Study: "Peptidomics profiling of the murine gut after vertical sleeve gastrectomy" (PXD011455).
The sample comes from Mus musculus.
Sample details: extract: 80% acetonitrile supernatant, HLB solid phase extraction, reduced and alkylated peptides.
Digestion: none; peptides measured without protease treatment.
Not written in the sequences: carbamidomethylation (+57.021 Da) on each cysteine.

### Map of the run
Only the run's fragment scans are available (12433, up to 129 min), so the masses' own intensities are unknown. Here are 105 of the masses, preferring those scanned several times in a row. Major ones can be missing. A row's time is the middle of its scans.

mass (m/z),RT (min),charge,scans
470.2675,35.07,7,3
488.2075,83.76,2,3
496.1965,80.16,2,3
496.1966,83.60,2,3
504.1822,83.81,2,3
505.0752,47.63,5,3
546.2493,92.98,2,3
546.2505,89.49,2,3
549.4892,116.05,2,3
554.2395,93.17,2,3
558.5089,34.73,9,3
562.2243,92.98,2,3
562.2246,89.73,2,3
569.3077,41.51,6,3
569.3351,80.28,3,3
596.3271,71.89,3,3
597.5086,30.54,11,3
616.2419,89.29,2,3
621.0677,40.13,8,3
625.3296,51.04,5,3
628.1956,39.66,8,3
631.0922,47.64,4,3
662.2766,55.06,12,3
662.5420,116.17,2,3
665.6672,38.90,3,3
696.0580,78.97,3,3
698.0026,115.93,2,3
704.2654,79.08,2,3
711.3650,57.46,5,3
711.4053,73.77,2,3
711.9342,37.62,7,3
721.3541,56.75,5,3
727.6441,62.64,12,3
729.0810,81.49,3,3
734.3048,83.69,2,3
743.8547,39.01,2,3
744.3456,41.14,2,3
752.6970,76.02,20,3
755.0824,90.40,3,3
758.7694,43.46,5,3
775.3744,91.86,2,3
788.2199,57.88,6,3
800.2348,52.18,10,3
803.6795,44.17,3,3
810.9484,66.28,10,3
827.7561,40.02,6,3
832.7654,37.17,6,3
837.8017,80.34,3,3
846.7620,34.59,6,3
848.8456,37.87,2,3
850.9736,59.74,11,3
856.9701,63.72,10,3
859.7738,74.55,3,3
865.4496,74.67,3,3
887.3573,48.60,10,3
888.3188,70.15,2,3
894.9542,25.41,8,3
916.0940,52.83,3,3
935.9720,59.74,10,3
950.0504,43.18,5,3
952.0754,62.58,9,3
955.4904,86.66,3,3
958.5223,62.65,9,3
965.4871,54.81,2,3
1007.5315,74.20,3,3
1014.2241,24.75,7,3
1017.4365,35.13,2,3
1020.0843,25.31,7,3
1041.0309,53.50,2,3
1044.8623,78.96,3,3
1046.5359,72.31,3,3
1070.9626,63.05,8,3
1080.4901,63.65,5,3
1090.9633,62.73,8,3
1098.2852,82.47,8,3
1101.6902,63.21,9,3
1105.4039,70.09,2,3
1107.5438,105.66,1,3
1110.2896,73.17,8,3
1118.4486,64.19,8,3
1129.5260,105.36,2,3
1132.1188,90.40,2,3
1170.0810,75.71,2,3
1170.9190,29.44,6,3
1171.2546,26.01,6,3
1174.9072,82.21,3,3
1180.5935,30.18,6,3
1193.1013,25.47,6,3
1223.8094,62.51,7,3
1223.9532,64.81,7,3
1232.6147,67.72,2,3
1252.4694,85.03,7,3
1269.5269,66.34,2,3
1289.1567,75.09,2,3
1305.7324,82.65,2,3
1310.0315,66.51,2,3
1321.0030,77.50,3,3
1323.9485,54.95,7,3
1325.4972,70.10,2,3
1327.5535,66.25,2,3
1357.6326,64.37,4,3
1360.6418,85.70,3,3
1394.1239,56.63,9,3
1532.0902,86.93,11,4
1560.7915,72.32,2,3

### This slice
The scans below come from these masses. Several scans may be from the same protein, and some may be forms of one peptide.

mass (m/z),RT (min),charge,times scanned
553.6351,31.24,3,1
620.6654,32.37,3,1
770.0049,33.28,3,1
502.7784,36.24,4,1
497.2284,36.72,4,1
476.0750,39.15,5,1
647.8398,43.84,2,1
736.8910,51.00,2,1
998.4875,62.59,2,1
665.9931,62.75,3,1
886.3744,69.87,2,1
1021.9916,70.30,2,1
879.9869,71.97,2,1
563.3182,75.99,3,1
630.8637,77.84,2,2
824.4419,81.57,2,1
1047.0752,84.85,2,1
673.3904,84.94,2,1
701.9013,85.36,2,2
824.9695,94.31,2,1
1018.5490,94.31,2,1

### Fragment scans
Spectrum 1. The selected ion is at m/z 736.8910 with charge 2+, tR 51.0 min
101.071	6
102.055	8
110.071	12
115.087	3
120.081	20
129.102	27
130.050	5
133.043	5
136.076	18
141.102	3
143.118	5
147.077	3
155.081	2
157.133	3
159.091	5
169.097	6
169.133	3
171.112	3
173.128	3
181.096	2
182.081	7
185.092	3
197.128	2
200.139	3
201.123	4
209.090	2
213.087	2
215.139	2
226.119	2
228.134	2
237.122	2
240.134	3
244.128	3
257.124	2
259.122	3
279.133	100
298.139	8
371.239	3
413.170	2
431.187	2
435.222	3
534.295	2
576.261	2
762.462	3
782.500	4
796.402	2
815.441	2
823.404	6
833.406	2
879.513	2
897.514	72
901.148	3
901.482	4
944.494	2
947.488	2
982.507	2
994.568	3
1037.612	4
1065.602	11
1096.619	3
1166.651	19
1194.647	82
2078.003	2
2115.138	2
Best match: AIGRITGLDPAEPY
Confidence: probable, 90%
Labelled peaks: imm E at 102.06 | imm Y at 136.08 | int. PA-28 at 141.10 | int. IG-28 at 143.12 | a2 at 157.13 | int. PA at 169.10 | int. IG at 171.11 | y1 at 182.08 | int. DP-28 at 185.09 | int. IT-18 at 197.13 | int. DP at 213.09 | int. IT at 215.14 | y2 at 279.13 | int. PAE at 298.14 | int. RIT at 371.24 | int. DPAE at 413.17 | y5 at 576.26 | b9 at 897.51 | b10 at 994.57 | a11 at 1037.61 | b11 at 1065.60 | a12 at 1166.65 | b12 at 1194.65

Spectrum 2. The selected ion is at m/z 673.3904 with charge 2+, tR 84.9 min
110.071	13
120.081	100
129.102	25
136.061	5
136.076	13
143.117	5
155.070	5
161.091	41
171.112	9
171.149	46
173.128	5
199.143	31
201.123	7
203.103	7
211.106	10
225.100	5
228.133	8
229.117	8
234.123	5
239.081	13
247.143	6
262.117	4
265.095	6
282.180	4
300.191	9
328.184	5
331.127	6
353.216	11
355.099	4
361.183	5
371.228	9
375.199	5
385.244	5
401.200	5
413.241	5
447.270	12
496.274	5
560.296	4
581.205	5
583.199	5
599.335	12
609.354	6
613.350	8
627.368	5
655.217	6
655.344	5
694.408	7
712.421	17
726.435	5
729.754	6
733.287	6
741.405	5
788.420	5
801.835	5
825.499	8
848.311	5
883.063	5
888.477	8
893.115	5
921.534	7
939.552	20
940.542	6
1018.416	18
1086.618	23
Best match: VVTAIDLLNFVAA
Confidence: confident, 99%
Labelled peaks: imm F at 120.08 | int. VA-28 at 143.12 | y2 at 161.09 | int. VA at 171.11 | a2 at 171.15 | int. VT-28 at 173.13 | b2 at 199.14 | int. VT at 201.12 | int. LN at 228.13 | int. ID at 229.12 | int. NF-28 at 234.12 | int. FV at 247.14 | int. NF at 262.12 | b3-18 at 282.18 | b3 at 300.19 | b4-18 at 353.22 | int. NFV at 361.18 | b4 at 371.23 | int. LNF at 375.20 | int. VTAI at 385.24 | int. TAID at 401.20 | b6 at 599.34 | b7-18 at 694.41 | b7 at 712.42 | b8 at 825.50 | b9-18 at 921.53 | b9 at 939.55 | b10 at 1086.62

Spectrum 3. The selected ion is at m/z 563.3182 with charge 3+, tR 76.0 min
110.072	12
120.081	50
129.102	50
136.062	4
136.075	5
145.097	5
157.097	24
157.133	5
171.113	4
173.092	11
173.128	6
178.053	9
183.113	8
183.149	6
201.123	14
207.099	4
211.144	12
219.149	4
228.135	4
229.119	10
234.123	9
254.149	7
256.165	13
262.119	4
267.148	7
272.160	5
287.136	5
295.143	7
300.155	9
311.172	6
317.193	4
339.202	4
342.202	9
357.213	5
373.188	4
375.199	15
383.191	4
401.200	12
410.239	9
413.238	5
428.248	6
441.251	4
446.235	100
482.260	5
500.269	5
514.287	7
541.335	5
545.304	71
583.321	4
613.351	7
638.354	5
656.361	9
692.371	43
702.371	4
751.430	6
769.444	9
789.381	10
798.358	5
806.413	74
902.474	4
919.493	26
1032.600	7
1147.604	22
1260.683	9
Best match: GVVTAIDLLNFVAARE
Confidence: confident, 99%
Labelled peaks: imm F at 120.08 | a2 at 129.10 | int. TA-28 at 145.10 | b2 at 157.10 | int. VA at 171.11 | int. TA at 173.09 | int. VT-28 at 173.13 | int. VT-18 at 183.11 | int. VT at 201.12 | int. LN at 228.14 | int. ID at 229.12 | int. NF-28 at 234.12 | int. VTA-18 at 254.15 | b3 at 256.17 | int. NF at 262.12 | int. VTA at 272.16 | y2-17 at 287.14 | int. AID at 300.16 | b4-18 at 339.20 | int. IDL at 342.20 | b4 at 357.21 | y3 at 375.20 | int. TAID at 401.20 | b5-18 at 410.24 | int. AIDL at 413.24 | b5 at 428.25 | y4 at 446.24 | b6 at 541.34 | y5 at 545.30 | b7-18 at 638.35 | b7 at 656.36 | y6 at 692.37 | b8-18 at 751.43 | b8 at 769.44 | y7-17 at 789.38 | y7 at 806.41 | y8-17 at 902.47 | y8 at 919.49 | y10 at 1147.60 | y11 at 1260.68

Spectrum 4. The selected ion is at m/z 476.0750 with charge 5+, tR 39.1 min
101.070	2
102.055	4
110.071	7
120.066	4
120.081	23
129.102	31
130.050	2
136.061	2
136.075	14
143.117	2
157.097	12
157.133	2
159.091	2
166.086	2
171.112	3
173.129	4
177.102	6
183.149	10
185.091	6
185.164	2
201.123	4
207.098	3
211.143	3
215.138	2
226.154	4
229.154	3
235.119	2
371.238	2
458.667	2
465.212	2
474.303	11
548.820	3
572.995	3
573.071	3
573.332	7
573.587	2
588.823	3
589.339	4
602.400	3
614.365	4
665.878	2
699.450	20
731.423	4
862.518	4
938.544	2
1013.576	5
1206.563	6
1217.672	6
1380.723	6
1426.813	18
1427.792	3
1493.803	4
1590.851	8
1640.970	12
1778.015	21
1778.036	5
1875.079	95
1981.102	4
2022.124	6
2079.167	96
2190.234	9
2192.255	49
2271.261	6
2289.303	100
Best match: SPIGFPHKRPHFLYPKSRLV
Confidence: confident, 99%
Labelled peaks: imm H at 110.07 | imm F at 120.08 | imm Y at 136.08 | int. IG-28 at 143.12 | a2 at 157.10 | int. IG at 171.11 | int. PI-28 at 183.15 | b2 at 185.09 | int. PI at 211.14 | int. PK at 226.15 | int. PH at 235.12 | y19(5+) at 458.67 | y4 at 474.30 | y5 at 602.40 | y6 at 699.45 | y18(3+) at 731.42 | y7 at 862.52 | y13 at 1640.97 | y14 at 1778.04 | y15 at 1875.08 | y17 at 2079.17 | y18 at 2192.26 | y19 at 2289.30

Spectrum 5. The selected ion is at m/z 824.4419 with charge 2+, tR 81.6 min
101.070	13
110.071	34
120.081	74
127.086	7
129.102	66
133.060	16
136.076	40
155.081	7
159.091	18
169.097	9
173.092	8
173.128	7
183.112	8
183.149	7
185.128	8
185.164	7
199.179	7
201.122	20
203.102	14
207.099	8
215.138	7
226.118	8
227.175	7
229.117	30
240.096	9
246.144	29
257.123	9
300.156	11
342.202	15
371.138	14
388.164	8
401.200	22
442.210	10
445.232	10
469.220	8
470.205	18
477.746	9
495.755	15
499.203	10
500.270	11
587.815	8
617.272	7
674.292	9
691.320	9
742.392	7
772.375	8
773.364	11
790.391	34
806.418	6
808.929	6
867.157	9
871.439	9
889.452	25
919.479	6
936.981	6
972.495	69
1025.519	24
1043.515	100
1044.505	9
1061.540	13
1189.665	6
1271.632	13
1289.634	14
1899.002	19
Best match: QQMVFGVVTAIDLLN
Confidence: confident, 99%
Labelled peaks: a1 at 101.07 | imm F at 120.08 | y1 at 133.06 | int. TA-18 at 155.08 | int. TA at 173.09 | int. VT-28 at 173.13 | int. VT-18 at 183.11 | int. AI at 185.13 | int. LL-28 at 199.18 | int. VT at 201.12 | int. LL at 227.18 | y2-17 at 229.12 | b2-17 at 240.10 | y2 at 246.14 | b2 at 257.12 | int. AID at 300.16 | y3-17 at 342.20 | b3-17 at 371.14 | b3 at 388.16 | int. TAID at 401.20 | b4-18 at 469.22 | b4-17 at 470.21 | b5-17 at 617.27 | b6-17 at 674.29 | b6 at 691.32 | y7-17 at 742.39 | b7-18 at 772.38 | b7-17 at 773.36 | b7 at 790.39 | b8-18 at 871.44 | b8 at 889.45 | b9-18 at 972.50 | b10-17 at 1044.51 | b10 at 1061.54 | b12-18 at 1271.63

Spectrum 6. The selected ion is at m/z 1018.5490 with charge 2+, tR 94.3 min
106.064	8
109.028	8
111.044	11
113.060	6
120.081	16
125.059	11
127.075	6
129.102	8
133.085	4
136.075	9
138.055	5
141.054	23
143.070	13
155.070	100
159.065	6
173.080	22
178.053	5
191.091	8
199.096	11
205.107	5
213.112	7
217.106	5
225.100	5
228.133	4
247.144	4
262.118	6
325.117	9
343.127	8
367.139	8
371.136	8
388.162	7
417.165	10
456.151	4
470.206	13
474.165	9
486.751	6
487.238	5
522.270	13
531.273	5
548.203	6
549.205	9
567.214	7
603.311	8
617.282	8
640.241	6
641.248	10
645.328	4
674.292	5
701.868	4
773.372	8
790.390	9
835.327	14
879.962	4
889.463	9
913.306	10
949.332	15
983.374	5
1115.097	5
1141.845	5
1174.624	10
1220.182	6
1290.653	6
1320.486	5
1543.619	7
Relative to scan 5, this peptide measures about 388.21 Da heavier. Recurring here: that scan's b3, b7 and b8.
Best match: QQMVFGVVTAIDLLNFVAA
Confidence: probable, 90%
Labelled peaks: imm F at 120.08 | b3-17 at 371.14 | b3 at 388.16 | b4-17 at 470.21 | b4 at 487.24 | b5-17 at 617.28 | b6-17 at 674.29 | b7-17 at 773.37 | b7 at 790.39 | b8 at 889.46 | b11 at 1174.62

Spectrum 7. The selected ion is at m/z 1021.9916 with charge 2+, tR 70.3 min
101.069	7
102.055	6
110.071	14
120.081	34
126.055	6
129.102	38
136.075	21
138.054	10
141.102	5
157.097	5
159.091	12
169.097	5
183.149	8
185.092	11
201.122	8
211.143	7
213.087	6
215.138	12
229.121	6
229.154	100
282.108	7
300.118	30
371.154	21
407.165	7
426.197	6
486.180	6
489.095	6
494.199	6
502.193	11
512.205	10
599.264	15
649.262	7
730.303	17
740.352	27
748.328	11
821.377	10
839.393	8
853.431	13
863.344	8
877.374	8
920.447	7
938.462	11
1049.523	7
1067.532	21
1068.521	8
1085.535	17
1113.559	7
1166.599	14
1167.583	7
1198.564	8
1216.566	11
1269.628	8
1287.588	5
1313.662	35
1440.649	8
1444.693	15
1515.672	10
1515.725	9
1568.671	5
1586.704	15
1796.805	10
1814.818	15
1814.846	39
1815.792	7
Best match: LDPSDAMFVDVIHTDSAPI
Confidence: confident, 99%
Labelled peaks: imm H at 110.07 | imm F at 120.08 | int. AP-28 at 141.10 | int. PS-28 at 157.10 | int. AP at 169.10 | int. PS at 185.09 | a2 at 201.12 | y2-18 at 211.14 | int. DP at 213.09 | b2 at 229.12 | y2 at 229.15 | int. DPS-18 at 282.11 | int. DPS at 300.12 | int. PSDA at 371.15 | int. PSDAM at 502.19 | b6 at 599.26 | int. PSDAMF at 649.26 | b7 at 730.30 | y7 at 740.35 | y8 at 853.43 | b8 at 877.37 | y10-18 at 1049.52 | y10 at 1067.53 | y11 at 1166.60 | y12 at 1313.66 | b13 at 1440.65 | y13 at 1444.69 | y14 at 1515.73 | b17-18 at 1796.81 | b17 at 1814.82 | y17 at 1814.85

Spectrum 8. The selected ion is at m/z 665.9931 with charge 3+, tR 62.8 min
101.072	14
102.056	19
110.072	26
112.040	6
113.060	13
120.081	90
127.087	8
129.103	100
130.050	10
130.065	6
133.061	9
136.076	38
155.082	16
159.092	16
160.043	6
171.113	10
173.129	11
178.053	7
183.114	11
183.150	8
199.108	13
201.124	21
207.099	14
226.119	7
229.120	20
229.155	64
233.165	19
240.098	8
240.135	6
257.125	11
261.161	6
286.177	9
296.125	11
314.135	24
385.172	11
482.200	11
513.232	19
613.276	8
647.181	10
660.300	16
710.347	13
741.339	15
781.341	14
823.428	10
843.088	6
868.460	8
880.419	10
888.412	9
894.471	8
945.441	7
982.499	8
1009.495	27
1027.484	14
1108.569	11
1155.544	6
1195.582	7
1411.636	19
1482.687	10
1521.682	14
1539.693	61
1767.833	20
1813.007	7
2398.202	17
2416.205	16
Best match: LDPTDAQFVDAIHTDAGPI
Confidence: confident, 99%
Labelled peaks: imm Q at 101.07 | imm H at 110.07 | imm F at 120.08 | a2 at 201.12 | int. AGP at 226.12 | b2 at 229.12 | y2 at 229.16 | y3 at 286.18 | int. DPT-18 at 296.13 | int. DPT at 314.14 | int. PTDA at 385.17 | int. PTDAQ at 513.23 | b6 at 613.28 | int. PTDAQF at 660.30 | y7 at 710.35 | b7 at 741.34 | y8 at 823.43 | b8 at 888.41 | y9 at 894.47 | y10 at 1009.50 | y11 at 1108.57 | b11-18 at 1155.54 | b17 at 1767.83

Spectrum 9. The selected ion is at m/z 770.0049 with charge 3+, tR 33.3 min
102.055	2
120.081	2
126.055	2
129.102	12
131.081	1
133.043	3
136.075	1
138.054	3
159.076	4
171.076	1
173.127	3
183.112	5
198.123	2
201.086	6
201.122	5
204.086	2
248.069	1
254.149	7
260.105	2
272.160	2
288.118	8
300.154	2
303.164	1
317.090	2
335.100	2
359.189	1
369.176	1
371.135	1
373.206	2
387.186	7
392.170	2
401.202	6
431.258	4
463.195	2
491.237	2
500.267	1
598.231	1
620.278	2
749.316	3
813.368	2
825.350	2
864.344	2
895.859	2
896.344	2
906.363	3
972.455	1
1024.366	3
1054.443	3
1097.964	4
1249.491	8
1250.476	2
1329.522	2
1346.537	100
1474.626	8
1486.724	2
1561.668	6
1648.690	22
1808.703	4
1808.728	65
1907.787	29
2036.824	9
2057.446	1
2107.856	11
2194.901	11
Best match: ISAEVCSSKPPQCDEEVCGR
Confidence: confident, 99%
Labelled peaks: imm E at 102.06 | int. SA-28 at 131.08 | imm C(cam) at 133.04 | int. SA at 159.08 | a2 at 173.13 | b2-18 at 183.11 | int. AE at 201.09 | b2 at 201.12 | int. CS at 248.07 | b3-18 at 254.15 | int. VC at 260.11 | b3 at 272.16 | int. SAE at 288.12 | int. AEV at 300.15 | int. SSK at 303.16 | int. CSS-18 at 317.09 | int. CSS at 335.10 | a4 at 373.21 | int. SAEV at 387.19 | y3 at 392.17 | b4 at 401.20 | int. CSSK at 463.20 | y4 at 491.24 | b5 at 500.27 | y5 at 620.28 | y6 at 749.32 | y7 at 864.34 | y15-18(2+) at 895.86 | y15-17(2+) at 896.34 | y8 at 1024.37 | y18(2+) at 1054.44 | y19(2+) at 1097.96 | y10 at 1249.49 | y11-17 at 1329.52 | y11 at 1346.54 | y12 at 1474.63 | y13 at 1561.67 | y14 at 1648.69 | y15 at 1808.73 | y16 at 1907.79 | y17 at 2036.82 | y18 at 2107.86 | y19 at 2194.90

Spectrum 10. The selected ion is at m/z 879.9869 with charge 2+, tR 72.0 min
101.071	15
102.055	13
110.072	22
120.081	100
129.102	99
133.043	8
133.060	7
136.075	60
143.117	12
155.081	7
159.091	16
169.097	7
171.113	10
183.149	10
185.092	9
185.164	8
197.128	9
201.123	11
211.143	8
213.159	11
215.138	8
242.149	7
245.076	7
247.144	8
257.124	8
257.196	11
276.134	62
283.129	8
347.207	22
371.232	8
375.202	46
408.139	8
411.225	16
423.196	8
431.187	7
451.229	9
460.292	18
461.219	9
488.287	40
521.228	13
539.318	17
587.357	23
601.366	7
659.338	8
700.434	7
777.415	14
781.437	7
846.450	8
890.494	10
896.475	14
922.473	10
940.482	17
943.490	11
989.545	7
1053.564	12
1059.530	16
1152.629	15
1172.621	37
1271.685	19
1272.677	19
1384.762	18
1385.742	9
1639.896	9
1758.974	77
Best match: GAFVLVLYDEIKKYT
Confidence: confident, 99%
Labelled peaks: a2 at 101.07 | y1-18 at 102.06 | imm F at 120.08 | imm Y at 136.08 | int. VL-28 at 185.16 | int. VL at 213.16 | int. DE at 245.08 | int. FV at 247.14 | int. KK at 257.20 | b3 at 276.13 | y2 at 283.13 | a4 at 347.21 | b4 at 375.20 | int. YDE at 408.14 | y3 at 411.23 | a5 at 460.29 | b5 at 488.29 | y4 at 539.32 | b6 at 587.36 | b7 at 700.43 | y6 at 781.44 | y7 at 896.48 | y8 at 1059.53 | y9 at 1172.62 | y10 at 1271.69 | y10+i at 1272.68 | y11 at 1384.76 | b14 at 1639.90 | prec at 1758.97

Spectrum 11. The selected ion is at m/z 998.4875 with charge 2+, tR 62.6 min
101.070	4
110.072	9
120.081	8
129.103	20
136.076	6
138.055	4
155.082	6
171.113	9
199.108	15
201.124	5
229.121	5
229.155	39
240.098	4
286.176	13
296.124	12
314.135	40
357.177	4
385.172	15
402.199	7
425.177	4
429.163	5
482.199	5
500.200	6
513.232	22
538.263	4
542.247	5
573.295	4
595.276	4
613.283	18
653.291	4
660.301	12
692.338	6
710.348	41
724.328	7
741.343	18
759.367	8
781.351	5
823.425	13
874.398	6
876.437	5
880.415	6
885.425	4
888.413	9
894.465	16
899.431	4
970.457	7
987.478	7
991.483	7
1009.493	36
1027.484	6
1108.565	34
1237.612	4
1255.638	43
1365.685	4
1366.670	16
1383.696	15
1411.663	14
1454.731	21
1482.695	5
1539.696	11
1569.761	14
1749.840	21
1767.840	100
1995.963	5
Same neutral mass as scan 8, in a different charge state and at about the same time. Recurring here: scan 8's b17, y2, y3, y7, y8, y9, y10 and y11.
Best match: LDPTDAQFVDAIHTDAGPI
Confidence: confident, 99%
Labelled peaks: imm Q at 101.07 | imm H at 110.07 | imm F at 120.08 | int. GP at 155.08 | int. PT-28 at 171.11 | int. PT at 199.11 | a2 at 201.12 | b2 at 229.12 | y2 at 229.16 | y3 at 286.18 | int. DPT-18 at 296.12 | int. DPT at 314.14 | int. PTDA at 385.17 | int. HTDA at 425.18 | int. DPTD at 429.16 | int. PTDAQ at 513.23 | b5 at 542.25 | y6 at 573.30 | b6-18 at 595.28 | b6 at 613.28 | int. PTDAQF at 660.30 | y7 at 710.35 | b7 at 741.34 | y8 at 823.43 | b8 at 888.41 | y9 at 894.47 | b9-17 at 970.46 | b9 at 987.48 | y10-18 at 991.48 | y10 at 1009.49 | y11 at 1108.57 | y12-18 at 1237.61 | y12 at 1255.64 | y13-18 at 1365.69 | y13-17 at 1366.67 | y13 at 1383.70 | y14 at 1454.73 | y15 at 1569.76 | b17 at 1767.84 | prec at 1995.96

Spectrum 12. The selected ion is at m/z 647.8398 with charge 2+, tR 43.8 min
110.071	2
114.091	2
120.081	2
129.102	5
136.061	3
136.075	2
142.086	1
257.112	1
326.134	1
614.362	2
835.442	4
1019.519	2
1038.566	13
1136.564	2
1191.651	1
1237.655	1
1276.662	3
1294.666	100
Best match: [Acetyl]-VDSVYRTRSLG
Confidence: probable, 85%
Labelled peaks: a1 at 114.09 | imm Y at 136.08 | b1 at 142.09 | b2 at 257.11 | b3-18 at 326.13 | y7-17 at 835.44 | b8 at 1019.52 | y9 at 1038.57 | y10-17 at 1136.56

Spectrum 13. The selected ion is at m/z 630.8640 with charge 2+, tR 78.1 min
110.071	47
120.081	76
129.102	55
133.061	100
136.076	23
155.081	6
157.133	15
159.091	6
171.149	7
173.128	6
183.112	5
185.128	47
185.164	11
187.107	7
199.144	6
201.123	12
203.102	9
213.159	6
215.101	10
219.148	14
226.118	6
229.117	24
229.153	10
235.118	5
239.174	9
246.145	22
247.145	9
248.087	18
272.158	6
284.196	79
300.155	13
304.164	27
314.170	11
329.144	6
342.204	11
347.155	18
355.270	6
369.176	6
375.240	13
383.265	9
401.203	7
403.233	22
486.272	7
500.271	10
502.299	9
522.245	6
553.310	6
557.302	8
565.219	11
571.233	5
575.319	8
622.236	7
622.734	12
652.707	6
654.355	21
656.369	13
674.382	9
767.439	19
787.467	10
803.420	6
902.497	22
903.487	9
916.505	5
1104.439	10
Against scan 5, the neutral mass is about 387.16 Da lighter. Shared peaks include that scan's y1 and y2. Moved by the same mass: scan 5's b6 to 304.16 (b3 here), b7 to 403.23 (b4 here), b8 to 502.30 (b5 here), b10 to 674.38 (b7 here).
Best match: VFGVVTAIDLLN
Confidence: confident, 99%
Labelled peaks: imm F at 120.08 | y1 at 133.06 | a2 at 219.15 | y2-17 at 229.12 | y2 at 246.15 | b2 at 247.15 | int. VTA at 272.16 | int. AID at 300.16 | b3 at 304.16 | y3-17 at 342.20 | a4 at 375.24 | int. TAID at 401.20 | b4 at 403.23 | b5 at 502.30 | b7-18 at 656.37 | b7 at 674.38 | b8 at 787.47 | b9 at 902.50

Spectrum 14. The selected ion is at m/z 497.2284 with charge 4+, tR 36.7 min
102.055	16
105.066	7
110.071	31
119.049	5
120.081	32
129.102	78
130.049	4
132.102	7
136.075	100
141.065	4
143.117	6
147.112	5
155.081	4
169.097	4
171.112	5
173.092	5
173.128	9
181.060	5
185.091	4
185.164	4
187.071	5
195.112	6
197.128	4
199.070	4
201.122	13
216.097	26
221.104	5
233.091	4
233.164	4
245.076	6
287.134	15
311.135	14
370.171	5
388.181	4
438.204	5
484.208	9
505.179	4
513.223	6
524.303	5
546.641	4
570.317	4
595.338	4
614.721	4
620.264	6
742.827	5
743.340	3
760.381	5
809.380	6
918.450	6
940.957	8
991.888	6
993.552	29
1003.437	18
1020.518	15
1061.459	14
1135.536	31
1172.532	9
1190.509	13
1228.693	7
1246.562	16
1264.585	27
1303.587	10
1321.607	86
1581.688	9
Best match: SQATNYGEDLTRHHDEL
Confidence: confident, 99%
Labelled peaks: imm E at 102.06 | imm H at 110.07 | y1 at 132.10 | imm Y at 136.08 | int. AT-18 at 155.08 | int. AT at 173.09 | int. GE at 187.07 | b2-17 at 199.07 | b2 at 216.10 | int. ED at 245.08 | b3 at 287.13 | b4-18 at 370.17 | b4 at 388.18 | b5-18 at 484.21 | y4 at 513.22 | y8 at 1020.52 | b10-18 at 1061.46 | y9 at 1135.54 | y10-18 at 1246.56 | y10 at 1264.59 | y11-18 at 1303.59 | y11 at 1321.61 | y13-17 at 1581.69

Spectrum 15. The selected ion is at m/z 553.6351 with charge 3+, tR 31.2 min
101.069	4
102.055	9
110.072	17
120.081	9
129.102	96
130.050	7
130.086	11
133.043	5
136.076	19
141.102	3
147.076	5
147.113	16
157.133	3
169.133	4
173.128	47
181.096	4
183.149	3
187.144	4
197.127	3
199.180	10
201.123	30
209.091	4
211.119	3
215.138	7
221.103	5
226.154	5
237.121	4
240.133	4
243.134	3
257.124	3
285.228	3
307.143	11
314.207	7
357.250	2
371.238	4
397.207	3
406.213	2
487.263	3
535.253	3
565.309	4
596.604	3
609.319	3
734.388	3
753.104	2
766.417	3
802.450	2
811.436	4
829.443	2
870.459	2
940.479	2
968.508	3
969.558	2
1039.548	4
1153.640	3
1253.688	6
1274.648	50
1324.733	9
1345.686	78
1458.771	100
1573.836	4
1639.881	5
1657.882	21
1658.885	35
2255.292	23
Best match: SLLAGKVRPSDEVCK
Confidence: confident, 99%
Labelled peaks: imm E at 102.06 | y1-18 at 129.10 | y1-17 at 130.09 | imm C(cam) at 133.04 | y1 at 147.11 | a2 at 173.13 | b2 at 201.12 | y2 at 307.14 | b3 at 314.21 | y3 at 406.21 | y4 at 535.25 | y10(2+) at 609.32 | b12 at 1253.69 | y11 at 1274.65 | y12 at 1345.69 | y13 at 1458.77 | prec at 1658.89

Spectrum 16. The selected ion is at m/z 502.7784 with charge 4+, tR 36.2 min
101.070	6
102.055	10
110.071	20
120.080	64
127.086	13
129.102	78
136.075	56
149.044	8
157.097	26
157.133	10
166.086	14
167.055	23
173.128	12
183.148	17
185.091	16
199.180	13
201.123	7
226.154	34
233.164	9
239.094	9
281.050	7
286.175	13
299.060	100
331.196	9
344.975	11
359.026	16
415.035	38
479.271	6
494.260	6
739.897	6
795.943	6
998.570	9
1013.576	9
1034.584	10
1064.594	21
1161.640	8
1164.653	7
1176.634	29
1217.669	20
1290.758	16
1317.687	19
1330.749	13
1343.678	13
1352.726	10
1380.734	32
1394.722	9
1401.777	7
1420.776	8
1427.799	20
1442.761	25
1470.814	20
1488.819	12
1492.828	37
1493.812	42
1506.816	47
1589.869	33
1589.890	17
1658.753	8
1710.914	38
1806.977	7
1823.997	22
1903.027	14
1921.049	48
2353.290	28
Compared with scan 4, the neutral mass is about 368.25 Da lighter. The peaks in common include scan 4's b2. Moved by the same mass: that scan's y6 to 331.20 (y3 here), y7 to 494.26 (y4 here), y15 to 1506.82 (y12 here), y17 to 1710.91 (y14 here), y18 to 1824.00 (y15 here).
Best match: SPIGFPHKRPHFLYPKS
Confidence: confident, 99%
Labelled peaks: imm H at 110.07 | imm F at 120.08 | imm Y at 136.08 | a2 at 157.10 | b2 at 185.09 | y3 at 331.20 | y4 at 494.26 | y12-18 at 1488.82 | y12 at 1506.82 | y14 at 1710.91 | y15-17 at 1806.98 | y15 at 1824.00 | b16 at 1903.03 | y16 at 1921.05

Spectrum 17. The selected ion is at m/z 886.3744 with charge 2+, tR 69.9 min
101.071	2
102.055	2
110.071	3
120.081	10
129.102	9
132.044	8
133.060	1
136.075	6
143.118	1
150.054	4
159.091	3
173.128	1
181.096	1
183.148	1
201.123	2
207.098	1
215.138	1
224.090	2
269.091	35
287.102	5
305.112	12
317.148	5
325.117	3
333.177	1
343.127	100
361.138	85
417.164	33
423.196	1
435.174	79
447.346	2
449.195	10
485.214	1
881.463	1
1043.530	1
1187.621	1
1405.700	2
Best match: unassigned

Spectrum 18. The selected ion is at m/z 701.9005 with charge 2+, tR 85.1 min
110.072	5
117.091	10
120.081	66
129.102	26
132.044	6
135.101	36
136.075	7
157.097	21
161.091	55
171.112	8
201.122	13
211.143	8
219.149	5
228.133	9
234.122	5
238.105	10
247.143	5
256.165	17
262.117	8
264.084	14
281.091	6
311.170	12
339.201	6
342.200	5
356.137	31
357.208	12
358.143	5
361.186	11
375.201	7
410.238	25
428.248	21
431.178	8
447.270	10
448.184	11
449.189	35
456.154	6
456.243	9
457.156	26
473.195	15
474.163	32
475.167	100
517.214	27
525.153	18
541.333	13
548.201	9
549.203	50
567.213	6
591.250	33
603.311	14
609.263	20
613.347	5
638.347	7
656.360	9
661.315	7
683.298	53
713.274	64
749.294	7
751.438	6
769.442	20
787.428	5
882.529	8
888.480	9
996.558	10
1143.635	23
Against scan 2, the neutral mass is about 57.02 Da heavier. Recurring here: scan 2's y2. Shifted by that mass: scan 2's b2 to 256.17 (b3 here), b3 to 357.21 (b4 here), b4 to 428.25 (b5 here), b6 to 656.36 (b7 here), b7 to 769.44 (b8 here).
Best match: GVVTAIDLLNFVAA
Confidence: confident, 99%
Labelled peaks: imm F at 120.08 | a2 at 129.10 | b2 at 157.10 | y2 at 161.09 | b3 at 256.17 | b4-18 at 339.20 | int. IDL at 342.20 | b4 at 357.21 | int. NFV at 361.19 | int. LNF at 375.20 | b5-18 at 410.24 | b5 at 428.25 | int. DLLN at 456.24 | b6 at 541.33 | b7-18 at 638.35 | b7 at 656.36 | b8-18 at 751.44 | b8 at 769.44 | b9 at 882.53 | b11 at 1143.64

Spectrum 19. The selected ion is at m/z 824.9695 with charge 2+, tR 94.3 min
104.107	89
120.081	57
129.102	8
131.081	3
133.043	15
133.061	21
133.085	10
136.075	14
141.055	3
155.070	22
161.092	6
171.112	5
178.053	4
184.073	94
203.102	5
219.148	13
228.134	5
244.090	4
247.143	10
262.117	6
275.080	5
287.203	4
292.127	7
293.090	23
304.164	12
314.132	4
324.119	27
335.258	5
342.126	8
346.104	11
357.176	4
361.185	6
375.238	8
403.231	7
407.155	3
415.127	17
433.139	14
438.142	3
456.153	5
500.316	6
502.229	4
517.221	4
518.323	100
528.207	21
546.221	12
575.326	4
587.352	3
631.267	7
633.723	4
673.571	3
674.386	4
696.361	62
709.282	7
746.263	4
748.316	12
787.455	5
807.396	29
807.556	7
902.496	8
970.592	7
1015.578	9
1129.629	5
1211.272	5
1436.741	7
Relative to scan 18, this peptide measures about 246.14 Da heavier. Recurring here: scan 18's y2. Moved by the same mass: scan 18's b2 to 403.23 (b4 here), b5 to 674.39 (b7 here), b7 to 902.50 (b9 here), b8 to 1015.58 (b10 here).
Best match: VFGVVTAIDLLNFVAA
Confidence: probable, 90%
Labelled peaks: imm F at 120.08 | y2 at 161.09 | a2 at 219.15 | b2 at 247.14 | b3 at 304.16 | a4 at 375.24 | b4 at 403.23 | b7 at 674.39 | b9 at 902.50 | b10 at 1015.58 | y11-18 at 1129.63

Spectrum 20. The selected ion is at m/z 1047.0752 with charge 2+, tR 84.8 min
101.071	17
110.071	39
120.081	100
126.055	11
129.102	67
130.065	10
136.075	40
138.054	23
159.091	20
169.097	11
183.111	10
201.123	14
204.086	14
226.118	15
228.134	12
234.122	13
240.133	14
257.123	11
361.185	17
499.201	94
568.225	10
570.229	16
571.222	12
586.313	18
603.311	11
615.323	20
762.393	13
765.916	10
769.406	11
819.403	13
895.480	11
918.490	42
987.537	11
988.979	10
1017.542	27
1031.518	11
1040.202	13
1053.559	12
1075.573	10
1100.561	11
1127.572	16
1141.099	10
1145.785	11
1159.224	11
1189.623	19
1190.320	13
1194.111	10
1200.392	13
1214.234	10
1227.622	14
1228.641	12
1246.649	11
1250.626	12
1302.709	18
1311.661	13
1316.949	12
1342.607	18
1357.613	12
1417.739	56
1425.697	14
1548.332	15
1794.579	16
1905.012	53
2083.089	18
Best match: KQQMVFGVVTAIDLLNFVA
Confidence: confident, 99%
Labelled peaks: imm Q at 101.07 | imm F at 120.08 | b2-17 at 240.13 | int. NFV at 361.19 | b11-18(2+) at 586.31 | b5 at 615.32 | b6 at 762.39 | b14(2+) at 765.92 | b7 at 819.40 | b8 at 918.49 | b9 at 1017.54 | b10-18 at 1100.56 | b11 at 1189.62 | b12 at 1302.71 | b13 at 1417.74 | b17 at 1905.01

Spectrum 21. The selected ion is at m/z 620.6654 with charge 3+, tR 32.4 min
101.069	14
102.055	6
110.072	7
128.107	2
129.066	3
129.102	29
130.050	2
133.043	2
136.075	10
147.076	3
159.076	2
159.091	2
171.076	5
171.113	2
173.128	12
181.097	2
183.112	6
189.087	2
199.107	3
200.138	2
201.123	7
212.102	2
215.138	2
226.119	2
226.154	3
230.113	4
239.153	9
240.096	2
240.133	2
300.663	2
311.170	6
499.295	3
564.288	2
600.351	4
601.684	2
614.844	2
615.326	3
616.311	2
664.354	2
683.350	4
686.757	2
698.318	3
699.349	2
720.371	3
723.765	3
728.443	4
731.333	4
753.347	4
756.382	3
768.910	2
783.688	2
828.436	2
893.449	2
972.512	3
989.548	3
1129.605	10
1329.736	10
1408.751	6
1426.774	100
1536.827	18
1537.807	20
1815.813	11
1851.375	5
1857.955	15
Best match: unassigned

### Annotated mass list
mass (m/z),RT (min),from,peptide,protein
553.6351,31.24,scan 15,SLLAGKVRPSDEVCK,Cbs
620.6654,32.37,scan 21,unassigned,-
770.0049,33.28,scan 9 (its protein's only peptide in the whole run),ISAEVCSSKPPQCDEEVCGR,Prxl2b (rests on one peptide)
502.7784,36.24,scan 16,SPIGFPHKRPHFLYPKS,Clu
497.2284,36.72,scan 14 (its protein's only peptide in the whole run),SQATNYGEDLTRHHDEL,Rcn3 (rests on one peptide)
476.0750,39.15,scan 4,SPIGFPHKRPHFLYPKSRLV,Clu
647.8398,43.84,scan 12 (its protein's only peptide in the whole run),[Acetyl]-VDSVYRTRSLG,Gnmt (rests on one peptide)
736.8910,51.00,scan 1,AIGRITGLDPAEPY,Pnlip
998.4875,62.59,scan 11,LDPTDAQFVDAIHTDAGPI,Pnlip
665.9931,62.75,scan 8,LDPTDAQFVDAIHTDAGPI,Pnlip
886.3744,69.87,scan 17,unassigned,-
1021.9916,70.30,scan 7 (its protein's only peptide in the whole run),LDPSDAMFVDVIHTDSAPI,Pnliprp2 (rests on one peptide)
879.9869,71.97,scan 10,GAFVLVLYDEIKKYT,Slc25a5
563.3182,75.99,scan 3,GVVTAIDLLNFVAARE,Cbs
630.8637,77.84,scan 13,VFGVVTAIDLLN,Cbs
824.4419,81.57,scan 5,QQMVFGVVTAIDLLN,Cbs
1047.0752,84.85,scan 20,KQQMVFGVVTAIDLLNFVA,Cbs
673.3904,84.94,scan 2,VVTAIDLLNFVAA,Cbs
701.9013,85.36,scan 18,GVVTAIDLLNFVAA,Cbs
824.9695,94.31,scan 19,VFGVVTAIDLLNFVAA,Cbs
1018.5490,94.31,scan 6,QQMVFGVVTAIDLLNFVAA,Cbs

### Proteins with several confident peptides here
- Scans 1, 8 and 11: 2 peptides of Pancreatic triacylglycerol lipase (Pnlip, Q6P8U6). These scans cover residues 185-198 and 208-226 of its 465 residues.
- Scans 2, 3, 5, 6, 13, 15, 18, 19 and 20: 9 peptides of Cystathionine beta-synthase (Cbs, Q91WT9). These scans cover residues 463-477 and 536-557 of its 561 residues.
- Scans 4 and 16: 2 peptides of Clusterin (Clu, Q06890). These scans cover residues 206-225 of its 448 residues.